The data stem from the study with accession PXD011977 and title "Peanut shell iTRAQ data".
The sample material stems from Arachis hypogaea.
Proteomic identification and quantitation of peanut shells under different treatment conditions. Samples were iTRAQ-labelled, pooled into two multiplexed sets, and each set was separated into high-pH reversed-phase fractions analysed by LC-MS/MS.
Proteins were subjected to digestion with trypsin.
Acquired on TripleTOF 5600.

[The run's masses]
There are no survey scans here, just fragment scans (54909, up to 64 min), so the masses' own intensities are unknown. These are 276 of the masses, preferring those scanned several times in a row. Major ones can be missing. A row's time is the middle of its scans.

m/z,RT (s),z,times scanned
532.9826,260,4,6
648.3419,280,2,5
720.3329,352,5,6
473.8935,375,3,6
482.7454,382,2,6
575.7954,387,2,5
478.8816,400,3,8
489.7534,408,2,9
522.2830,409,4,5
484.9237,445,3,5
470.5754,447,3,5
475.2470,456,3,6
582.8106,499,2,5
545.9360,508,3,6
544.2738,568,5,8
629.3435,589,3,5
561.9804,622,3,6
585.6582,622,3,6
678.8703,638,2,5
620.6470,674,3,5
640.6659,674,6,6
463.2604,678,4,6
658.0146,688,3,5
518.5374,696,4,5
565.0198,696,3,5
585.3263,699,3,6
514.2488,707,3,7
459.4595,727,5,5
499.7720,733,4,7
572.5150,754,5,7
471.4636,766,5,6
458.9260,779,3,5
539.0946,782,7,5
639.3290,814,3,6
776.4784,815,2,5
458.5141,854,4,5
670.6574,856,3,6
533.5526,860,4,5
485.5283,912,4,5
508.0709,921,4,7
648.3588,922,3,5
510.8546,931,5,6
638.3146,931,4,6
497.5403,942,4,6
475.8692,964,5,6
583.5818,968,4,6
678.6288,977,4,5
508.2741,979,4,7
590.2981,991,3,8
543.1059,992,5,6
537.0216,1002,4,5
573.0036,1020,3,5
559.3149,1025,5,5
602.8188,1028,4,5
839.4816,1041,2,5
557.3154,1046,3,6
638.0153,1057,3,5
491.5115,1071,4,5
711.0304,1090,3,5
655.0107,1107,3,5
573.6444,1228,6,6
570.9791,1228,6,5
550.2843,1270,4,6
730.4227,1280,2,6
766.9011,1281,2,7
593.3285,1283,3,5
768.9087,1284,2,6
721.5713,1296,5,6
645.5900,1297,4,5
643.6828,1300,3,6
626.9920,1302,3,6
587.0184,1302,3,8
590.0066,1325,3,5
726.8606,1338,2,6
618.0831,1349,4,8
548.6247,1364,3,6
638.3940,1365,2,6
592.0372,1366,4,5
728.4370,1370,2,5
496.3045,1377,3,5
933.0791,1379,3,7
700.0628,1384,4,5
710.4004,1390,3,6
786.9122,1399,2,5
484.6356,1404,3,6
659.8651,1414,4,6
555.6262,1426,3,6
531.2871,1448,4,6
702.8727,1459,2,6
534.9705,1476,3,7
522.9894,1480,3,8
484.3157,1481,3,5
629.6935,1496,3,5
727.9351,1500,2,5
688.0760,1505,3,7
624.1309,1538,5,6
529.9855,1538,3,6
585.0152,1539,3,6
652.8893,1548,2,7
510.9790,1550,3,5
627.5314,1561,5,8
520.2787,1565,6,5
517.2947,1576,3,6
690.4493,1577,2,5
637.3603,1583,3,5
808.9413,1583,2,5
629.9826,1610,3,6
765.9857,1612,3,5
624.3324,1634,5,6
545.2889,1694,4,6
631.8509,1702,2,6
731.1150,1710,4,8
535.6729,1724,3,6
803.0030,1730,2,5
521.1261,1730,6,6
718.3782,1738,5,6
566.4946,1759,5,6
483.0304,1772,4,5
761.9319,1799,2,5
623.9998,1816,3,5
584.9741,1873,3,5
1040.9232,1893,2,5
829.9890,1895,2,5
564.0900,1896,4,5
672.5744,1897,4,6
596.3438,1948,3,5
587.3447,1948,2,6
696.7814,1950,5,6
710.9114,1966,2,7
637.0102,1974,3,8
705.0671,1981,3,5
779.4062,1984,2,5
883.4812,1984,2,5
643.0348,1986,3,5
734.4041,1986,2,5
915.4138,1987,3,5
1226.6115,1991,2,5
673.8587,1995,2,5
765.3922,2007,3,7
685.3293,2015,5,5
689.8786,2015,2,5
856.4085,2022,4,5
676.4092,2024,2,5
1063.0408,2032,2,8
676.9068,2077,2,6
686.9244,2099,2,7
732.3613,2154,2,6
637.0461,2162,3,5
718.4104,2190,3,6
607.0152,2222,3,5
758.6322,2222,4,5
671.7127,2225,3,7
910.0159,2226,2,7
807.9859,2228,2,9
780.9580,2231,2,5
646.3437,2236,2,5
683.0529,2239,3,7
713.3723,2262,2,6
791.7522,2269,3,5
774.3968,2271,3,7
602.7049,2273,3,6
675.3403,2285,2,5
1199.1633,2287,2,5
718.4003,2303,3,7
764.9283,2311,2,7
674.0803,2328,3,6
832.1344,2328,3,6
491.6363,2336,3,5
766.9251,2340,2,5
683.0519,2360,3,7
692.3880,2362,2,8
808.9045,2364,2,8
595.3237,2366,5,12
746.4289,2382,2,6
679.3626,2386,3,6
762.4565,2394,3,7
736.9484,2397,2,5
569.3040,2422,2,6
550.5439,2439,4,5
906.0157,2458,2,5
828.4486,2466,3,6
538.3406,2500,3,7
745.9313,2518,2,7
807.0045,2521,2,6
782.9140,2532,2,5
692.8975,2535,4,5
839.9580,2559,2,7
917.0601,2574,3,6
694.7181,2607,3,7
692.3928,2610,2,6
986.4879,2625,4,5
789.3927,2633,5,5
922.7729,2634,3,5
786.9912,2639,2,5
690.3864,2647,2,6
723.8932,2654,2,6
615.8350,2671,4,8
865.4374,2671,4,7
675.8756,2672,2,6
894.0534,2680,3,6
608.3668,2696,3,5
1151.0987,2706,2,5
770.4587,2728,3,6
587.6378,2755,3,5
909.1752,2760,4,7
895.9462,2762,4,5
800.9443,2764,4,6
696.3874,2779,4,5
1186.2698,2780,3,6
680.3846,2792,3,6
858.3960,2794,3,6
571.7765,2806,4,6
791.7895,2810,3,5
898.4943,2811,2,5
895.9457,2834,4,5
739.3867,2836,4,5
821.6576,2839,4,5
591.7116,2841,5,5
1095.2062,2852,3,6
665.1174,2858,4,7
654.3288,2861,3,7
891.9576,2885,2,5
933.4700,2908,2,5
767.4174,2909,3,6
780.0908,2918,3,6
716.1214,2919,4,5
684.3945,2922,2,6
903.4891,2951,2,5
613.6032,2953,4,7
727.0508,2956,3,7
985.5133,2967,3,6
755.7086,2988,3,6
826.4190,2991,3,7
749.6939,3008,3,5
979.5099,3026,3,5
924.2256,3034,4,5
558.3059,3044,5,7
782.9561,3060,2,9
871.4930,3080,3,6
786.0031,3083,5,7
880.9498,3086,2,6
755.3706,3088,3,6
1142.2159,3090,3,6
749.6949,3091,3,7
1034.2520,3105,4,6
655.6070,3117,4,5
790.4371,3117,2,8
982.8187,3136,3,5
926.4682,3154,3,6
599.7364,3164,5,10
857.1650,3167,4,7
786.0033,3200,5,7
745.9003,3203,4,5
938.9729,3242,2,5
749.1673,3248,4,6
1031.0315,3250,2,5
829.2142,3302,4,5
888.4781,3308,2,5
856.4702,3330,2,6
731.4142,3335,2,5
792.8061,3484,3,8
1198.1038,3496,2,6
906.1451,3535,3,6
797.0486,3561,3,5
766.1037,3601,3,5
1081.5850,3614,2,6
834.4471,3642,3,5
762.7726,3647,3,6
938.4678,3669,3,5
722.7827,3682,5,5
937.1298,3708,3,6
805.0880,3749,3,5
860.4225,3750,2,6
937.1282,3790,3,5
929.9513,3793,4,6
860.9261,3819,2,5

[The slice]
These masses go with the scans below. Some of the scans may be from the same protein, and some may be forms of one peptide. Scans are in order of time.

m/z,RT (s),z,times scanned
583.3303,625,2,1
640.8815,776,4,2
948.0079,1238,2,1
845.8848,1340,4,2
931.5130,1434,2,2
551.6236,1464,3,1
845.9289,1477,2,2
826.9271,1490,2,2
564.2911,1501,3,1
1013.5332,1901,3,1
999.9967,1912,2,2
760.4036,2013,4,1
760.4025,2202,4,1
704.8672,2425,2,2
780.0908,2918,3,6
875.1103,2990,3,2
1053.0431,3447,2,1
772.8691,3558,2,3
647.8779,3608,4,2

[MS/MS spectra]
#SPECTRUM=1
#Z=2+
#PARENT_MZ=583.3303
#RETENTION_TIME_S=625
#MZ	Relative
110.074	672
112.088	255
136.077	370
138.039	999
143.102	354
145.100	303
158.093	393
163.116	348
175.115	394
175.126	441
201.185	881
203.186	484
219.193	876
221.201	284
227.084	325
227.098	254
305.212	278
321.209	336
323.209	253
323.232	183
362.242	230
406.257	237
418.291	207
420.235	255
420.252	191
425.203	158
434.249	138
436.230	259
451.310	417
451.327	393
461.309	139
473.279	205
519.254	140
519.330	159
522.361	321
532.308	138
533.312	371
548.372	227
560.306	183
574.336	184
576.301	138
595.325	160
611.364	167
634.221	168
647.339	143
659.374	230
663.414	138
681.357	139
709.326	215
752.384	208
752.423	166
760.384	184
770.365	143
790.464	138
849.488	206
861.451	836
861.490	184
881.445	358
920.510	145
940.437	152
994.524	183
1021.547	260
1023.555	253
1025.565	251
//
Fragment ions: y6+ at 659.374, b1+ at 406.257, b5+ at 849.488, b6+ at 920.510, y1-NH3+ at 158.093, parent-H2O++ at 574.336, R-NH3 immonium at 112.088, cleaved tag at 305.212
Possible identities:
  [iTRAQ8plex]-TTVGWAAR [0.65]
Source protein: Putative cinnamyl alcohol dehydrogenase (Ahy_B09g099967, A0A444XVB0), if the peptide is right

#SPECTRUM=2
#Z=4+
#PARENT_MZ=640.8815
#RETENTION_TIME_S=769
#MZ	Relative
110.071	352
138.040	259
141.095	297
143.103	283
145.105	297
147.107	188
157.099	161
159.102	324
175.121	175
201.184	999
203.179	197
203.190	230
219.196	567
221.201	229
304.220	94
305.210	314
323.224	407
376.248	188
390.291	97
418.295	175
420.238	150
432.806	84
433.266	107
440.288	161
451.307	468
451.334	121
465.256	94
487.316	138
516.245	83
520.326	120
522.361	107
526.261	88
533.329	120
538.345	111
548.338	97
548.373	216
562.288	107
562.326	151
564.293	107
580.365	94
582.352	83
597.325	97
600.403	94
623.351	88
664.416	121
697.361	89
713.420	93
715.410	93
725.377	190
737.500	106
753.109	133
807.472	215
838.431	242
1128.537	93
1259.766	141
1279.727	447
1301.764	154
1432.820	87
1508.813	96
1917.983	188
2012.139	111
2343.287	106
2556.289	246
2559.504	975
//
Fragment ions: -
Possible identities: not identified

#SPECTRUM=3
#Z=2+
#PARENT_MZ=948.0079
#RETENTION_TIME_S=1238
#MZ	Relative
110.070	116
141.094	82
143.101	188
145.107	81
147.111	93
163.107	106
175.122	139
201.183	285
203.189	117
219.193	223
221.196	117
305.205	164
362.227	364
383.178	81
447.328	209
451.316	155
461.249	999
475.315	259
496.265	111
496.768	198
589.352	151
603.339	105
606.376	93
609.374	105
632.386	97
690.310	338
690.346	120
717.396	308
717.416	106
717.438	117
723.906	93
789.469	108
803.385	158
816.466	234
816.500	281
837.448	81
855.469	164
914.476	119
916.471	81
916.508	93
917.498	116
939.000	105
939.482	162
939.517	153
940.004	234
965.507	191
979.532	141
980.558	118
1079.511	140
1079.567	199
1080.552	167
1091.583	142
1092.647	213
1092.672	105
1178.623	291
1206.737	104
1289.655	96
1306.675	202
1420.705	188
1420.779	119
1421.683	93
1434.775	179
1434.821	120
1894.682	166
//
Fragment ions: y1+ at 175.122, y4+ at 461.249, y7+ at 690.310, y8+ at 803.385, y9+ at 916.471, y10+ at 1079.567, y11+ at 1178.623, y12+ at 1306.675, y13+ at 1420.705, b1+ at 362.227, b2+ at 475.315, b3+ at 589.352, b4+ at 717.416, b5+ at 816.500, b6+ at 979.532, b7+ at 1092.647, b11+ at 1434.775, y12-NH3+ at 1289.655, a2+ at 447.328, parent-H2O++ at 939.000, parent-NH3++ at 939.517
Possible identities:
  [iTRAQ8plex]-GINQVYIIGGDGTQR [0.99]
Source protein: ATP-dependent 6-phosphofructokinase (PFK, A0A445D399)

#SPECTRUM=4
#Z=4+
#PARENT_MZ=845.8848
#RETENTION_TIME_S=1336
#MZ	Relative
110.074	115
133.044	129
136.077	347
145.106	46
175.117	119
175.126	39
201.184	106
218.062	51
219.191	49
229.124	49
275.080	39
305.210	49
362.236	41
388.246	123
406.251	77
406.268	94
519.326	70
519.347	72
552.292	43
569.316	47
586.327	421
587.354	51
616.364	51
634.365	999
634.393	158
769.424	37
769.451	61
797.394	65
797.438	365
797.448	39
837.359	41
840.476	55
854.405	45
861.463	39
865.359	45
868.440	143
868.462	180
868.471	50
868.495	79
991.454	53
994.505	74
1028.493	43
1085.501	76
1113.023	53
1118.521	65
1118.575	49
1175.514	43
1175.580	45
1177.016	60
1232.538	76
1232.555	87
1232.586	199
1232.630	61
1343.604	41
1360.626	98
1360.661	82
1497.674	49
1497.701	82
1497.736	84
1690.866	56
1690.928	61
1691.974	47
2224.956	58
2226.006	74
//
Fragment ions: y1+ at 175.117, y5+ at 586.327, y7+ at 861.463, y9+ at 1118.521, y10+ at 1175.580, y11+ at 1232.586, y12+ at 1360.626, y13+ at 1497.701, y15++ at 854.405, y17++ at 991.454, y20+ at 2224.956, y20++ at 1113.023, y22++ at 1177.016, b1+ at 406.251, b2+ at 519.347, b3+ at 634.365, b4+ at 797.438, b5+ at 868.471, b6+ at 1028.493, b7+ at 1085.501, y12-NH3+ at 1343.604, y14-NH3++ at 797.394, b3-H2O+ at 616.364, a5+ at 840.476, int C[Carbamidomethyl]N at 275.080, H immonium at 110.074, Y immonium at 136.077, cleaved tag at 305.210
Possible identities:
  [iTRAQ8plex]-TLDYAC[Carbamidomethyl]GAGADC[Carbamidomethyl]NPLHQGGPC[Carbamidomethyl]FQPNTVR [0.99]
Source protein: X8 domain-containing protein (Ahy_A01g000202, A0A445EJJ4)

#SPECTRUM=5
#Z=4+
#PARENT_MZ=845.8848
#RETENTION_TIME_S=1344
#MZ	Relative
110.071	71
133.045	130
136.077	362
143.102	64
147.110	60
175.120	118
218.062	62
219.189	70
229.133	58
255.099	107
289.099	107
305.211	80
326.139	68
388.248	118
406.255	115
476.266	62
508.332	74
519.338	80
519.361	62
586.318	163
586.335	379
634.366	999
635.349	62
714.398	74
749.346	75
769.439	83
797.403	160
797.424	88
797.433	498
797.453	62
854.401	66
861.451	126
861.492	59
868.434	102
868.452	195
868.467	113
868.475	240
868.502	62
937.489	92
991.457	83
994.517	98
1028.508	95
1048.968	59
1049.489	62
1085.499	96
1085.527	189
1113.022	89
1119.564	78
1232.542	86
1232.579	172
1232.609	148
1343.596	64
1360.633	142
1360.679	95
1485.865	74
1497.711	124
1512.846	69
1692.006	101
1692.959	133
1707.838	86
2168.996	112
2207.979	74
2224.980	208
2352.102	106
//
The same precursor as scan 4 and at about the same time. Shared peaks include that scan's y5+, y7+, y11+, y12+, y13+, y17++, y20+ and y20++.
Fragment ions: y1+ at 175.120, y5+ at 586.335, y6+ at 714.398, y7+ at 861.451, y11+ at 1232.579, y12+ at 1360.633, y13+ at 1497.711, y13++ at 749.346, y15+ at 1707.838, y17++ at 991.457, y18++ at 1048.968, y20+ at 2224.980, y20++ at 1113.022, b1+ at 406.255, b2+ at 519.338, b3+ at 634.366, b4+ at 797.433, b5+ at 868.475, b6+ at 1028.508, b7+ at 1085.527, y12-NH3+ at 1343.596, y20-NH3+ at 2207.979, a4+ at 769.439, H immonium at 110.071, Y immonium at 136.077, cleaved tag at 305.211
Possible identities:
  [iTRAQ8plex]-TLDYAC[Carbamidomethyl]GAGADC[Carbamidomethyl]NPLHQGGPC[Carbamidomethyl]FQPNTVR [0.99]
Source protein: X8 domain-containing protein (Ahy_A01g000202, A0A445EJJ4)

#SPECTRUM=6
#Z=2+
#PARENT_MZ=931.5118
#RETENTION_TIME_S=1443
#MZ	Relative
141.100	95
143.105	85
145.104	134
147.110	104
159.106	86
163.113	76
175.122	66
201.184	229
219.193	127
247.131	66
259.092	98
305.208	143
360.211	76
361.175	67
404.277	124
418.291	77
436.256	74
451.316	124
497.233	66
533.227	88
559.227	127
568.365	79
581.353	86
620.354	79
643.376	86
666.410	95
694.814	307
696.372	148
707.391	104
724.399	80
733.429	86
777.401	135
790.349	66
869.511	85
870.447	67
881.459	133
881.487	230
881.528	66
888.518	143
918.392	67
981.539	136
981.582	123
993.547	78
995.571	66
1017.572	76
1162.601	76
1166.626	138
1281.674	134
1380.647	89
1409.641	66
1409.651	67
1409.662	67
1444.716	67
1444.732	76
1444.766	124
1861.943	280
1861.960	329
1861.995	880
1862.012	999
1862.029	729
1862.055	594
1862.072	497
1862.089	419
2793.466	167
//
Fragment ions: y1+ at 175.122, y8+ at 881.487, y11+ at 1166.626, y12+ at 1281.674, y13+ at 1444.732, b1+ at 418.291, b2+ at 581.353, b3+ at 696.372, b6+ at 981.539, parent+ at 1862.012, cleaved tag at 305.208
Possible identities:
  [iTRAQ8plex]-LYDTALPPTSNPIR [0.60]
Source protein: Peroxin-7 (Ahy_A10g051197, A0A445BBX1), if the peptide is right

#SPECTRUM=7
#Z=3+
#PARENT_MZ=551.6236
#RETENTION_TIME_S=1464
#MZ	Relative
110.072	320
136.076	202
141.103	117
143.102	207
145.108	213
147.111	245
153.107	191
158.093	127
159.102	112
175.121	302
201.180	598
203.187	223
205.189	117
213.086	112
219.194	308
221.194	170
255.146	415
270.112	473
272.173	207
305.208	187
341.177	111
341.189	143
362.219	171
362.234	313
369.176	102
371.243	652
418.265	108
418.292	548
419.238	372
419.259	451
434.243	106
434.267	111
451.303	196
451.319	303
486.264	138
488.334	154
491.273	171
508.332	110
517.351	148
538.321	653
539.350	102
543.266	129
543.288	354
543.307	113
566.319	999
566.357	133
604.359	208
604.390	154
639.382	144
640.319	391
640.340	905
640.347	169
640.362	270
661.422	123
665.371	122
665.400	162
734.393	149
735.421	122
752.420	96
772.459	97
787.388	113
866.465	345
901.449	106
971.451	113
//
Fragment ions: y1+ at 175.121, y2+ at 272.173, y3+ at 371.243, y4+ at 486.264, y5+ at 543.288, y6+ at 640.340, y8+ at 901.449, b1+ at 362.234, b2+ at 419.259, b3+ at 566.319, b4+ at 665.400, b5+ at 752.420, b6+ at 866.465, y1-NH3+ at 158.093, y2-NH3+ at 255.146, y9-NH3+ at 971.451, a3+ at 538.321, int PGDV at 369.176
Possible identities:
  [iTRAQ8plex]-GGFVSNFPGDVPR [0.99]
Source protein: protein-serine/threonine phosphatase (Ahy_B03g066170, A0A445A3G6)

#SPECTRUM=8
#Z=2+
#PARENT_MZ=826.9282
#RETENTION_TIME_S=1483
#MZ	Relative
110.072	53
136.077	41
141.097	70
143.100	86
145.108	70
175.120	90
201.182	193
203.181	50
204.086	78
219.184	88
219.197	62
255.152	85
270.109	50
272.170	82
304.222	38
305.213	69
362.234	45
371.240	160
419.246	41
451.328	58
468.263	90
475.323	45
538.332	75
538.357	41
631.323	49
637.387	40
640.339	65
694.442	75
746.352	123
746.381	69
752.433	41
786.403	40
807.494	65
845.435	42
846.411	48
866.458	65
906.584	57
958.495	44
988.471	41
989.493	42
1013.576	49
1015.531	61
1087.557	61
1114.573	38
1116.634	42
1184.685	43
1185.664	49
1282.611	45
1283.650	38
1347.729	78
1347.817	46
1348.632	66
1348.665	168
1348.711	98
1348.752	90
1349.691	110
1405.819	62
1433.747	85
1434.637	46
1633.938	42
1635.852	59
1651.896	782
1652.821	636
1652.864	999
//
Same neutral mass as scan 7, at another charge and at about the same time. Shared peaks include that scan's b1+, b5+, b6+, y1+, y2+, y3+ and y6+.
Fragment ions: y1+ at 175.120, y2+ at 272.170, y3+ at 371.240, y6+ at 640.339, y9+ at 988.471, y10+ at 1087.557, b1+ at 362.234, b5+ at 752.433, b6+ at 866.458, b10+ at 1282.611, y4-H2O+ at 468.263, a3+ at 538.332, parent+ at 1652.864, cleaved tag at 305.213
Possible identities:
  [iTRAQ8plex]-GGFVSNFPGDVPR [0.90]
Source protein: protein-serine/threonine phosphatase (Ahy_B03g066170, A0A445A3G6)

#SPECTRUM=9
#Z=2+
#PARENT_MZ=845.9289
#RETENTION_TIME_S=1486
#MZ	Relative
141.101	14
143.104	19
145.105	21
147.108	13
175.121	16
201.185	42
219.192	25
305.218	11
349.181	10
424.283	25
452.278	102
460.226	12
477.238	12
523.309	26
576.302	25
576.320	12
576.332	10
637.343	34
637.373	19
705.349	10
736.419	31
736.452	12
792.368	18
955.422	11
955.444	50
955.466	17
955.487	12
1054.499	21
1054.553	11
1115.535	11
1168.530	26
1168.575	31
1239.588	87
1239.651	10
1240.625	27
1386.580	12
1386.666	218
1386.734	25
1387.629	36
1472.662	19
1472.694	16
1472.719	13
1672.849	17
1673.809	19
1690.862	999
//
Fragment ions: y1+ at 175.121, y3+ at 349.181, y4+ at 477.238, y5+ at 576.302, y6+ at 705.349, y7+ at 792.368, y8+ at 955.444, y9+ at 1054.499, y10+ at 1168.575, y11+ at 1239.588, b1+ at 452.278, b2+ at 523.309, b3+ at 637.373, b4+ at 736.419, a1+ at 424.283, parent+ at 1690.862
Possible identities:
  [iTRAQ8plex]-FANVYSEVQSSR [0.99]
Source protein: Pyrophosphate--fructose 6-phosphate 1-phosphotransferase subunit beta (PFP-BETA, A0A444ZCU5)

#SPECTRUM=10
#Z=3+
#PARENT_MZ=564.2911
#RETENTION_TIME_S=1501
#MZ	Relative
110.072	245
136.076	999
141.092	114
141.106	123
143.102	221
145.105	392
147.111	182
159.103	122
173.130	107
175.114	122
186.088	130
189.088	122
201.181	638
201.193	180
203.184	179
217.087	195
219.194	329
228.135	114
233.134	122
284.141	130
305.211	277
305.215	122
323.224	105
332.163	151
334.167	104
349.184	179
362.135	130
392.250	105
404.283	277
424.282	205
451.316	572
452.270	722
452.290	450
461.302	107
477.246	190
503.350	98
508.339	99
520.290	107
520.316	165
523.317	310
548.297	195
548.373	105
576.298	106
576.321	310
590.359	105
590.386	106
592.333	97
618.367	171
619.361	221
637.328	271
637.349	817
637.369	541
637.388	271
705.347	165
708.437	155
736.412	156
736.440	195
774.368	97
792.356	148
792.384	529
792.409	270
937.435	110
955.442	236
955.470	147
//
The same neutral mass as scan 9, in a different charge state and at about the same time. Shared peaks include that scan's b2+, b3+, y3+, y4+, y6+, y7+ and y8+.
Fragment ions: y3+ at 349.184, y4+ at 477.246, y5+ at 576.321, y6+ at 705.347, y7+ at 792.384, y8+ at 955.442, b1+ at 452.290, b2+ at 523.317, b3+ at 637.369, b4+ at 736.440, y3-NH3+ at 332.163, y7-H2O+ at 774.368, y8-H2O+ at 937.435, b3-H2O+ at 619.361, a1+ at 424.282, a4+ at 708.437, Y immonium at 136.076, cleaved tag at 305.215
Possible identities:
  [iTRAQ8plex]-FANVYSEVQSSR [0.99]
Source protein: Pyrophosphate--fructose 6-phosphate 1-phosphotransferase subunit beta (PFP-BETA, A0A444ZCU5)

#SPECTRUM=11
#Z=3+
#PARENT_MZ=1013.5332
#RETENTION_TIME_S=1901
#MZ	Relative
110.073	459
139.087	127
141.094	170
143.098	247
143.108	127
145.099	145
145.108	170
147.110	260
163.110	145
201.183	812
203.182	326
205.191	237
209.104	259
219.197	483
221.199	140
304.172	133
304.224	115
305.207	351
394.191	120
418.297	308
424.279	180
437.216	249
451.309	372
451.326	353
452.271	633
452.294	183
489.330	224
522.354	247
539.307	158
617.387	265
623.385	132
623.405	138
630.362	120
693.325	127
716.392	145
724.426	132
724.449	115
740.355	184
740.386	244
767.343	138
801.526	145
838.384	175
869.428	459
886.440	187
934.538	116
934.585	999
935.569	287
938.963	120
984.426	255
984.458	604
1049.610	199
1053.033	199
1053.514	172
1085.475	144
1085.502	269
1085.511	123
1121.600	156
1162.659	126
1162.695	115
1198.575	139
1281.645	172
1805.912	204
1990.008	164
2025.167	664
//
Fragment ions: y2+ at 522.354, y3+ at 623.405, y4+ at 724.449, y6+ at 934.585, y7+ at 1049.610, y8+ at 1162.695, b2+ at 539.307, b4+ at 740.386, b5+ at 869.428, b6+ at 984.458, b7+ at 1085.502, b8+ at 1198.575, b14+ at 1805.912, b15++ at 938.963, b16+ at 1990.008, b17++ at 1053.033, a1+ at 424.279, int HALD at 437.216, H immonium at 110.073
Possible identities:
  [iTRAQ8plex]-FSSNEN[Deamidated]TLTLGAQHALDPLTTAK[iTRAQ8plex] [0.99]
Source protein: Mitochondrial outer membrane protein porin (Ahy_B04g073346, A0A444ZQB7)

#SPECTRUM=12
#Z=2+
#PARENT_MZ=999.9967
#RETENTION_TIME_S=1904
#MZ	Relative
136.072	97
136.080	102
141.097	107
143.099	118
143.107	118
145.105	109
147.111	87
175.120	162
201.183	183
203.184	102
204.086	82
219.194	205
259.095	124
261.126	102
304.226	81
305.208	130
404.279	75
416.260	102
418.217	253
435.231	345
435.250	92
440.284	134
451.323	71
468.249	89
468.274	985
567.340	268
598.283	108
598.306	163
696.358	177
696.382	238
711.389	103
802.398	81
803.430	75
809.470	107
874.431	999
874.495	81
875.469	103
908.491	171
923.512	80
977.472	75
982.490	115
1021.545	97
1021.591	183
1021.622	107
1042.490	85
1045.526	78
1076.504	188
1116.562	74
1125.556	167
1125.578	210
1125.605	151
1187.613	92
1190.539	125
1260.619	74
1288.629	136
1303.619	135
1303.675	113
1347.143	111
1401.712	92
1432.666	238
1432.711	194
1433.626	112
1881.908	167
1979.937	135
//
Fragment ions: y1+ at 175.120, y3+ at 435.231, y4+ at 598.306, y5+ at 711.389, y6+ at 874.431, y8+ at 1076.504, y9+ at 1190.539, y10+ at 1303.619, y11+ at 1432.666, b1+ at 468.274, b2+ at 567.340, b3+ at 696.382, b4+ at 809.470, b5+ at 923.512, b7+ at 1125.578, b8+ at 1288.629, b9+ at 1401.712, y3-NH3+ at 418.217, a1+ at 440.284
Possible identities:
  [iTRAQ8plex]-YVELNSDYIYPYR [0.99]
Source protein: Pyrophosphate--fructose 6-phosphate 1-phosphotransferase subunit beta (PFP-BETA, A0A444ZCU5)

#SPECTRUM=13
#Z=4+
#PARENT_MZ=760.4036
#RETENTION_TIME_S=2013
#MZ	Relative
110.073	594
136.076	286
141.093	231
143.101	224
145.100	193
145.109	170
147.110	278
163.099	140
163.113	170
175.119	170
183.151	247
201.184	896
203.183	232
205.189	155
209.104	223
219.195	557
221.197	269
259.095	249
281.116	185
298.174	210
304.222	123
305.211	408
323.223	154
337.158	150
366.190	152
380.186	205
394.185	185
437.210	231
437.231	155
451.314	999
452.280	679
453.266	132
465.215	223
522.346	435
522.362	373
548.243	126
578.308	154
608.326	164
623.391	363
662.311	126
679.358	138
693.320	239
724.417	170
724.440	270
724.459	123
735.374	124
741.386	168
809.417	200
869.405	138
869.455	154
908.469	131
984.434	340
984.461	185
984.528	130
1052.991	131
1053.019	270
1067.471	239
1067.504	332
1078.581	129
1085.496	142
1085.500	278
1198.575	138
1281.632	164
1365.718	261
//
The same neutral mass as scan 11, in a different charge state, but 2 min later. The peaks in common include that scan's b6+, b7+, b8+, b17++, y2+, y3+ and y4+.
Fragment ions: y1+ at 451.314, y2+ at 522.362, y3+ at 623.391, y4+ at 724.459, b1+ at 452.280, b6+ at 984.461, b7+ at 1085.500, b8+ at 1198.575, b17++ at 1053.019, b3-H2O+ at 608.326, b7-H2O+ at 1067.504, b9-H2O+ at 1281.632, int AQH at 337.158, int GAQH at 394.185, int HALD at 437.210, H immonium at 110.073, cleaved tag at 305.211
Possible identities:
  [iTRAQ8plex]-FSSNEN[Deamidated]TLTLGAQHALDPLTTAK[iTRAQ8plex] [0.60]
  [iTRAQ8plex]-FSSN[Deamidated]ENTLTLGAQHALDPLTTAK[iTRAQ8plex] [0.30]
Localization is not certain.
Source protein: Mitochondrial outer membrane protein porin (Ahy_B04g073346, A0A444ZQB7)

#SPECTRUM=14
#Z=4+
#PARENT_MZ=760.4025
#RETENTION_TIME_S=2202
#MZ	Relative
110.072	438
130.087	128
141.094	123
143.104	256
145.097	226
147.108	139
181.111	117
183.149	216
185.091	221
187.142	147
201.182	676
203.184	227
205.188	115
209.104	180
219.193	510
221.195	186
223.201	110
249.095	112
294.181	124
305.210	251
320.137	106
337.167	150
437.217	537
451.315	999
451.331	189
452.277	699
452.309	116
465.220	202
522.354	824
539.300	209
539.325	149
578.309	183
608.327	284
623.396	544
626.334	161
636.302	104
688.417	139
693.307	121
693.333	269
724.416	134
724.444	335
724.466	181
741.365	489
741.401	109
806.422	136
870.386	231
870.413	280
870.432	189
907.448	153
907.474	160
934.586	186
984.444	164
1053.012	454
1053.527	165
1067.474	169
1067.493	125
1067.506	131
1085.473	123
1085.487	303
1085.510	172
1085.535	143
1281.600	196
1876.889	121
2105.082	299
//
The same neutral mass as scan 11, in a different charge state, but 5 min later. A modification may sit on another residue here, which would move the fragments between the two sites. Shared peaks include scan 11's b2+, b6+, b7+, b17++, y2+, y3+, y4+ and y6+.
Fragment ions: y1+ at 451.315, y2+ at 522.354, y3+ at 623.396, y4+ at 724.444, y6+ at 934.586, b1+ at 452.277, b2+ at 539.300, b3+ at 626.334, b4+ at 741.365, b5+ at 870.413, b6+ at 984.444, b7+ at 1085.510, b15+ at 1876.889, b17+ at 2105.082, b17++ at 1053.012, y11-NH3++ at 741.401, b3-H2O+ at 608.327, b7-H2O+ at 1067.493, b9-H2O+ at 1281.600, int HA at 209.104, H immonium at 110.072, cleaved tag at 305.210
Possible identities:
  [iTRAQ8plex]-FSSN[Deamidated]ENTLTLGAQHALDPLTTAK[iTRAQ8plex] [0.99]
Source protein: Mitochondrial outer membrane protein porin (Ahy_B04g073346, A0A444ZQB7)

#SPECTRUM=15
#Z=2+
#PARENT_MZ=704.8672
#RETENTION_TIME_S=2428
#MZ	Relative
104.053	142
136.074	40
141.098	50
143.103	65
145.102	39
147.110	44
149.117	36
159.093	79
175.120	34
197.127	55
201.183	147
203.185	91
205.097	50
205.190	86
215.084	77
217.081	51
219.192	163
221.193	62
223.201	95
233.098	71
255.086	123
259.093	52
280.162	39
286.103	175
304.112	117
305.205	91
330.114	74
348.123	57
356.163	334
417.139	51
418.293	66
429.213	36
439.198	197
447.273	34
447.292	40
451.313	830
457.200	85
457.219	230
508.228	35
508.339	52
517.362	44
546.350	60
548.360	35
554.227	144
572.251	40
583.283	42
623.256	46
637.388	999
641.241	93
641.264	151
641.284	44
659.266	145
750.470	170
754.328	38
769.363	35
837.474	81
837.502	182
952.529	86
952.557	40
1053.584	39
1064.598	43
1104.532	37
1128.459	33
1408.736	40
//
Fragment ions: -
Possible identities: no reliable match

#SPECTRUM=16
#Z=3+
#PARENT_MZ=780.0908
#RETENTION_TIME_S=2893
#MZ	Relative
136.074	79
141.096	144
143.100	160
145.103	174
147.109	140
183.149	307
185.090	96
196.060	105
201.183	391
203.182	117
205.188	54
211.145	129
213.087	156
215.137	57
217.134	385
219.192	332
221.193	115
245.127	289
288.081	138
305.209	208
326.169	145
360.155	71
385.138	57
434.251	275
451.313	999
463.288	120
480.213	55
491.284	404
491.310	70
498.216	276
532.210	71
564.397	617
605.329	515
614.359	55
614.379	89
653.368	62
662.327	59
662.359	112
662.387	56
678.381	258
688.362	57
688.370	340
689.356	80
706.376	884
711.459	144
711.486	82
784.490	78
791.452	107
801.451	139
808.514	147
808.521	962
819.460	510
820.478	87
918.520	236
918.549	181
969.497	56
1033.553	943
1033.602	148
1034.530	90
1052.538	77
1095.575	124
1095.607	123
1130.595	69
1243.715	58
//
Fragment ions: y1+ at 451.313, y2+ at 614.379, y4+ at 784.490, b1+ at 434.251, b3+ at 678.381, b6+ at 969.497, b7-H2O+ at 1052.538, Y immonium at 136.074
Possible identities:
  [iTRAQ8plex]-EPFYGATLEELGLYK[iTRAQ8plex] [0.90]
Source protein: peptidylprolyl isomerase (Ahy_B05g075808, A0A444Z235)

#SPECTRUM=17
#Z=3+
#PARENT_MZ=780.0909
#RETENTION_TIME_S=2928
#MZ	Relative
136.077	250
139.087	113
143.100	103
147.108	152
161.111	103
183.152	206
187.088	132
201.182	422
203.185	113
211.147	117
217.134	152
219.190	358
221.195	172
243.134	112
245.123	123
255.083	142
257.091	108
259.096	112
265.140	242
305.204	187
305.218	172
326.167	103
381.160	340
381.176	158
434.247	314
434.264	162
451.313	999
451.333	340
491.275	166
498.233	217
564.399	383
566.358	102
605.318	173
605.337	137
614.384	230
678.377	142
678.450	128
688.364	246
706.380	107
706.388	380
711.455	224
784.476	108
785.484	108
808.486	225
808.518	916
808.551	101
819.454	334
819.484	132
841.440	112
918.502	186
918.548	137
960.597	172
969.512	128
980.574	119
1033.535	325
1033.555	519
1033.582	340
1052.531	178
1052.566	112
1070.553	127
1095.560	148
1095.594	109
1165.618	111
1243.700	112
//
Same precursor as scan 16. Shared peaks include that scan's b1+, b3+, b6+, y1+, y2+ and y4+.
Fragment ions: y1+ at 451.313, y2+ at 614.384, y4+ at 784.476, b1+ at 434.247, b3+ at 678.377, b4+ at 841.440, b6+ at 969.512, b7+ at 1070.553, b7-H2O+ at 1052.531, b8-H2O+ at 1165.618, Y immonium at 136.077, y4+ isotope at 785.484
Possible identities:
  [iTRAQ8plex]-EPFYGATLEELGLYK[iTRAQ8plex] [0.99]
Source protein: peptidylprolyl isomerase (Ahy_B05g075808, A0A444Z235)

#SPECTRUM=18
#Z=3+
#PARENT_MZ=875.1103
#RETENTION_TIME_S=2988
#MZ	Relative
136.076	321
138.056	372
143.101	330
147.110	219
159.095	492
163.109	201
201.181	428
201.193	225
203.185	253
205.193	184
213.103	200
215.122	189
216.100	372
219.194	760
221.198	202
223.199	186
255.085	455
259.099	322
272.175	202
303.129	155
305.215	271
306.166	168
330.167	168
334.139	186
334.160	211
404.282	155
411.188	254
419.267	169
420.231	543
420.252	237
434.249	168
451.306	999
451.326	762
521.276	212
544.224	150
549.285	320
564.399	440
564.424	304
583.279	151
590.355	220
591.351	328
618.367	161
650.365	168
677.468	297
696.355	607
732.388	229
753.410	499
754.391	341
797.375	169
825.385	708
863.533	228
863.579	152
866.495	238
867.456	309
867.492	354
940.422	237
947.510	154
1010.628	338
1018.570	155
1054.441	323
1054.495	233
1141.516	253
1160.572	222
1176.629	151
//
Fragment ions: y1+ at 451.326, y2+ at 564.399, y4+ at 863.579, y5+ at 1010.628, b2+ at 549.285, b3+ at 696.355, b4+ at 825.385, b5+ at 940.422, b7+ at 1141.516, int SSQ at 303.129, W immonium at 159.095, cleaved tag at 305.215
Possible identities:
  [iTRAQ8plex]-DEFEN[Deamidated]NSGSSQIFWLLK[iTRAQ8plex] [0.90]
  [iTRAQ8plex]-DEFENN[Deamidated]SGSSQIFWLLK[iTRAQ8plex] [0.05]
Localization is not certain.
Source protein: peptidylprolyl isomerase (Ahy_B05g075808, A0A444Z235)

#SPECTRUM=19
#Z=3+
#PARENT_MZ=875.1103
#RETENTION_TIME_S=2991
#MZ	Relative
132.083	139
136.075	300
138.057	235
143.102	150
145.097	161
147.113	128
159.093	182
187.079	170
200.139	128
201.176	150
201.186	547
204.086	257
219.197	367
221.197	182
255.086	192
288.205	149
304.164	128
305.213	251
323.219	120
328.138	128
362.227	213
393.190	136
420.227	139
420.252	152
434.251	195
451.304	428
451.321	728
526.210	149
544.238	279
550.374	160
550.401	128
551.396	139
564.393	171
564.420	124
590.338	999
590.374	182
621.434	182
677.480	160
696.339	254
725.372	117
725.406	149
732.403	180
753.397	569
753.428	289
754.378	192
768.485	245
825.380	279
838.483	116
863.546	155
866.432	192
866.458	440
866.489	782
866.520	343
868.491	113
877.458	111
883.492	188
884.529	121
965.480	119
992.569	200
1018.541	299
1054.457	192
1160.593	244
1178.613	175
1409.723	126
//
The same precursor as scan 18 and at about the same time. A modification may sit on another residue here, which would move the fragments between the two sites. The peaks in common include that scan's b3+, b4+, y1+ and y2+.
Fragment ions: y1+ at 451.321, y2+ at 564.393, y3+ at 677.480, y4+ at 863.546, b1+ at 420.227, b3+ at 696.339, b4+ at 825.380, b6+ at 1054.457, W immonium at 159.093
Possible identities:
  [iTRAQ8plex]-DEFENN[Deamidated]SGSSQIFWLLK[iTRAQ8plex] [0.50]
  [iTRAQ8plex]-DEFEN[Deamidated]NSGSSQIFWLLK[iTRAQ8plex] [0.30]
Localization is not certain.
Source protein: peptidylprolyl isomerase (Ahy_B05g075808, A0A444Z235), if the peptide is right

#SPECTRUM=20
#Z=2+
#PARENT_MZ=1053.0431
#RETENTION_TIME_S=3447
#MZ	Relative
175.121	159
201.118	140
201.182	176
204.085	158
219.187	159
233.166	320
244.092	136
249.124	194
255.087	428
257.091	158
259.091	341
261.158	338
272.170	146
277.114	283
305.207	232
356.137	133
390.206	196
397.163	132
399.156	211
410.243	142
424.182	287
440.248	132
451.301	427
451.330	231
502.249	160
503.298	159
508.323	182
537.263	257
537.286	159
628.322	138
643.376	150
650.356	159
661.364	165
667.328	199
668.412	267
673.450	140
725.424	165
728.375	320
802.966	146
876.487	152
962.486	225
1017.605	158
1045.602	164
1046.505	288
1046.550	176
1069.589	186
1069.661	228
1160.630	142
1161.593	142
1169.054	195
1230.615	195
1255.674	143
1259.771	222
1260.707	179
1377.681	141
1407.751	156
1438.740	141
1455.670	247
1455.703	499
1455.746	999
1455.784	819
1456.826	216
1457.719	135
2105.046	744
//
Fragment ions: y1+ at 175.121, y5+ at 661.364, y8+ at 1046.550, y12+ at 1455.746, y12++ at 728.375, b2+ at 261.158, b3+ at 390.206, b4+ at 537.263, b5+ at 650.356, y12-NH3+ at 1438.740, a2+ at 233.166, int FEF at 424.182
Possible identities:
  LFEFLPQAIQEQLMLER [0.65]
Source protein: Pyrophosphate--fructose 6-phosphate 1-phosphotransferase subunit beta (PFP-BETA, A0A444ZCU5), if the peptide is right

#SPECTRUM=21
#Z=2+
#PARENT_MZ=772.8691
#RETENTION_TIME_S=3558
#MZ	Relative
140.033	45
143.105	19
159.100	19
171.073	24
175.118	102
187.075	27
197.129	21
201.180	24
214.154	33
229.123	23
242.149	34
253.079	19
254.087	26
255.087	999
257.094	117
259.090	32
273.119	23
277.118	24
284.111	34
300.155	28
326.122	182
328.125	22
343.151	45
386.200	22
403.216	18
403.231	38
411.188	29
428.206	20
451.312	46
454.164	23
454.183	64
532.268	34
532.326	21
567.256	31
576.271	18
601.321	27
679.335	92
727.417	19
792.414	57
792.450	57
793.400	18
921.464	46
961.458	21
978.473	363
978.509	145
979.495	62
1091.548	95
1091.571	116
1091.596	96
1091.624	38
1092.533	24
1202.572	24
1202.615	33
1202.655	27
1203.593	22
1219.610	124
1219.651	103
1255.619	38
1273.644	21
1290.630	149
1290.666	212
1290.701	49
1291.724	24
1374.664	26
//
Fragment ions: -
Possible identities: no reliable match

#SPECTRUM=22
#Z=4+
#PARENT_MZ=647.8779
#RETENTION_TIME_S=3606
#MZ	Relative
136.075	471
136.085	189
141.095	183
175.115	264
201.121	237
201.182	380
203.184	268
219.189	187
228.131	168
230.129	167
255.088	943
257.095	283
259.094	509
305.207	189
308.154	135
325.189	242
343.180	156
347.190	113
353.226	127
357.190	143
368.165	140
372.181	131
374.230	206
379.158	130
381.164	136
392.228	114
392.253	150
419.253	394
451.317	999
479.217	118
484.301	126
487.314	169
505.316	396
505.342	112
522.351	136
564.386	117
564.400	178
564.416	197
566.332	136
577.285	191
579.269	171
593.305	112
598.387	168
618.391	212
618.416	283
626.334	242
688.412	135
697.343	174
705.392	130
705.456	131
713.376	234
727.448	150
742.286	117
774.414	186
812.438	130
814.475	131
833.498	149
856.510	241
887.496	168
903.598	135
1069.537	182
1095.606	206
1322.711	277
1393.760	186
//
Fragment ions: y1+ at 451.317, y2+ at 564.400, y4+ at 856.510, y7++ at 598.387, b3+ at 618.416, b4+ at 705.456, b5+ at 833.498, b7+ at 1095.606, b9+ at 1322.711, b10+ at 1393.760, b2-H2O+ at 487.314, Y immonium at 136.075
Possible identities:
  [iTRAQ8plex]-SILSQFDVQALLLEYIK[iTRAQ8plex] [0.99]
Source protein: Zinc finger CCCH domain-containing protein (Ahy_A07g035430, A0A445CDX6)

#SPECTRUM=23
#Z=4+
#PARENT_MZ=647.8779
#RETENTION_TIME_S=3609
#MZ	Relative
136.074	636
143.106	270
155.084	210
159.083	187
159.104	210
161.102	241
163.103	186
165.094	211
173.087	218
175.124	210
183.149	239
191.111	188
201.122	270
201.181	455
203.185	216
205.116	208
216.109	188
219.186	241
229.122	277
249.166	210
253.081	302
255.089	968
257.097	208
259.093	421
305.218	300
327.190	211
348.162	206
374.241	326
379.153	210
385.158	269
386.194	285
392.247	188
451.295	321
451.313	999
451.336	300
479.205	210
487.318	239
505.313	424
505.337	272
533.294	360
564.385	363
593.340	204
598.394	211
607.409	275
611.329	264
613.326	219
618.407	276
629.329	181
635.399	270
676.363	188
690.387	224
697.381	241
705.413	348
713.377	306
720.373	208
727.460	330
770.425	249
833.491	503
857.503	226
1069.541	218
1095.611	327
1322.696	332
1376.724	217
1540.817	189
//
Same precursor as scan 22 and at about the same time. Recurring here: scan 22's b3+, b5+, b7+, y1+ and y7++.
Fragment ions: y1+ at 451.313, y3+ at 727.460, y7++ at 598.394, b1+ at 392.247, b2+ at 505.337, b3+ at 618.407, b5+ at 833.491, b7+ at 1095.611, b2-H2O+ at 487.318, b10-NH3+ at 1376.724, Y immonium at 136.074
Possible identities:
  [iTRAQ8plex]-SILSQFDVQALLLEYIK[iTRAQ8plex] [0.99]
Source protein: Zinc finger CCCH domain-containing protein (Ahy_A07g035430, A0A445CDX6)

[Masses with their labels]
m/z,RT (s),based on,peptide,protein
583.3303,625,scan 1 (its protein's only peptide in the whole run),[iTRAQ8plex]-TTVGWAAR (uncertain),"Putative cinnamyl alcohol dehydrogenase (A0A444XVB0), if the peptide is right (rests on one peptide)"
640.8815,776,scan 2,unlabelled,-
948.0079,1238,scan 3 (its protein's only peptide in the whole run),[iTRAQ8plex]-GINQVYIIGGDGTQR,PFK (rests on one peptide)
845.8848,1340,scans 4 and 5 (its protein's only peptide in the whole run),[iTRAQ8plex]-TLDYAC[Carbamidomethyl]GAGADC[Carbamidomethyl]NPLHQGGPC[Carbamidomethyl]FQPNTVR,X8 domain-containing protein (A0A445EJJ4) (rests on one peptide)
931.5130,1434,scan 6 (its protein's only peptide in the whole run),[iTRAQ8plex]-LYDTALPPTSNPIR (uncertain),"Peroxin-7 (A0A445BBX1), if the peptide is right (rests on one peptide)"
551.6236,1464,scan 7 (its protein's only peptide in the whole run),[iTRAQ8plex]-GGFVSNFPGDVPR,protein-serine/threonine phosphatase (A0A445A3G6) (rests on one peptide)
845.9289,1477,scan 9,[iTRAQ8plex]-FANVYSEVQSSR,PFP-BETA
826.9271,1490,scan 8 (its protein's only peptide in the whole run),[iTRAQ8plex]-GGFVSNFPGDVPR,protein-serine/threonine phosphatase (A0A445A3G6) (rests on one peptide)
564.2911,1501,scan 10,[iTRAQ8plex]-FANVYSEVQSSR,PFP-BETA
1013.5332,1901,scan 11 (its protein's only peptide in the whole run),[iTRAQ8plex]-FSSNEN[Deamidated]TLTLGAQHALDPLTTAK[iTRAQ8plex],Mitochondrial outer membrane protein porin (A0A444ZQB7) (rests on one peptide)
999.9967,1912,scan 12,[iTRAQ8plex]-YVELNSDYIYPYR,PFP-BETA
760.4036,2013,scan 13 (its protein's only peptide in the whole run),[iTRAQ8plex]-FSSNEN[Deamidated]TLTLGAQHALDPLTTAK[iTRAQ8plex] (site uncertain),Mitochondrial outer membrane protein porin (A0A444ZQB7) (rests on one peptide)
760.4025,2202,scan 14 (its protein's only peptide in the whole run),[iTRAQ8plex]-FSSN[Deamidated]ENTLTLGAQHALDPLTTAK[iTRAQ8plex],Mitochondrial outer membrane protein porin (A0A444ZQB7) (rests on one peptide)
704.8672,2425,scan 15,unlabelled,-
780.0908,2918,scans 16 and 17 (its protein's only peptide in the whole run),[iTRAQ8plex]-EPFYGATLEELGLYK[iTRAQ8plex],peptidylprolyl isomerase (A0A444Z235) (rests on one peptide)
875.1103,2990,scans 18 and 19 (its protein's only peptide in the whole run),[iTRAQ8plex]-DEFEN[Deamidated]NSGSSQIFWLLK[iTRAQ8plex] (site uncertain),peptidylprolyl isomerase (A0A444Z235) (rests on one peptide)
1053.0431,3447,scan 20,LFEFLPQAIQEQLMLER (uncertain),"PFP-BETA, if the peptide is right"
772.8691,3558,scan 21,unlabelled,-
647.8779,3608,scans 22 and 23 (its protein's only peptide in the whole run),[iTRAQ8plex]-SILSQFDVQALLLEYIK[iTRAQ8plex],Zinc finger CCCH domain-containing protein (A0A445CDX6) (rests on one peptide)

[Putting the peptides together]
- Scans 9, 10 and 12: 2 peptides of Pyrophosphate--fructose 6-phosphate 1-phosphotransferase subunit beta (PFP-BETA, A0A444ZCU5). These scans cover residues 21-32 and 140-152 of its 562 residues. Scan 20 may belong here too.
- Scans 16, 17 and 18: 2 peptides of peptidylprolyl isomerase (Ahy_B05g075808, A0A444Z235). These scans cover residues 430-444 and 462-478 of its 537 residues. Scan 19 may belong here too.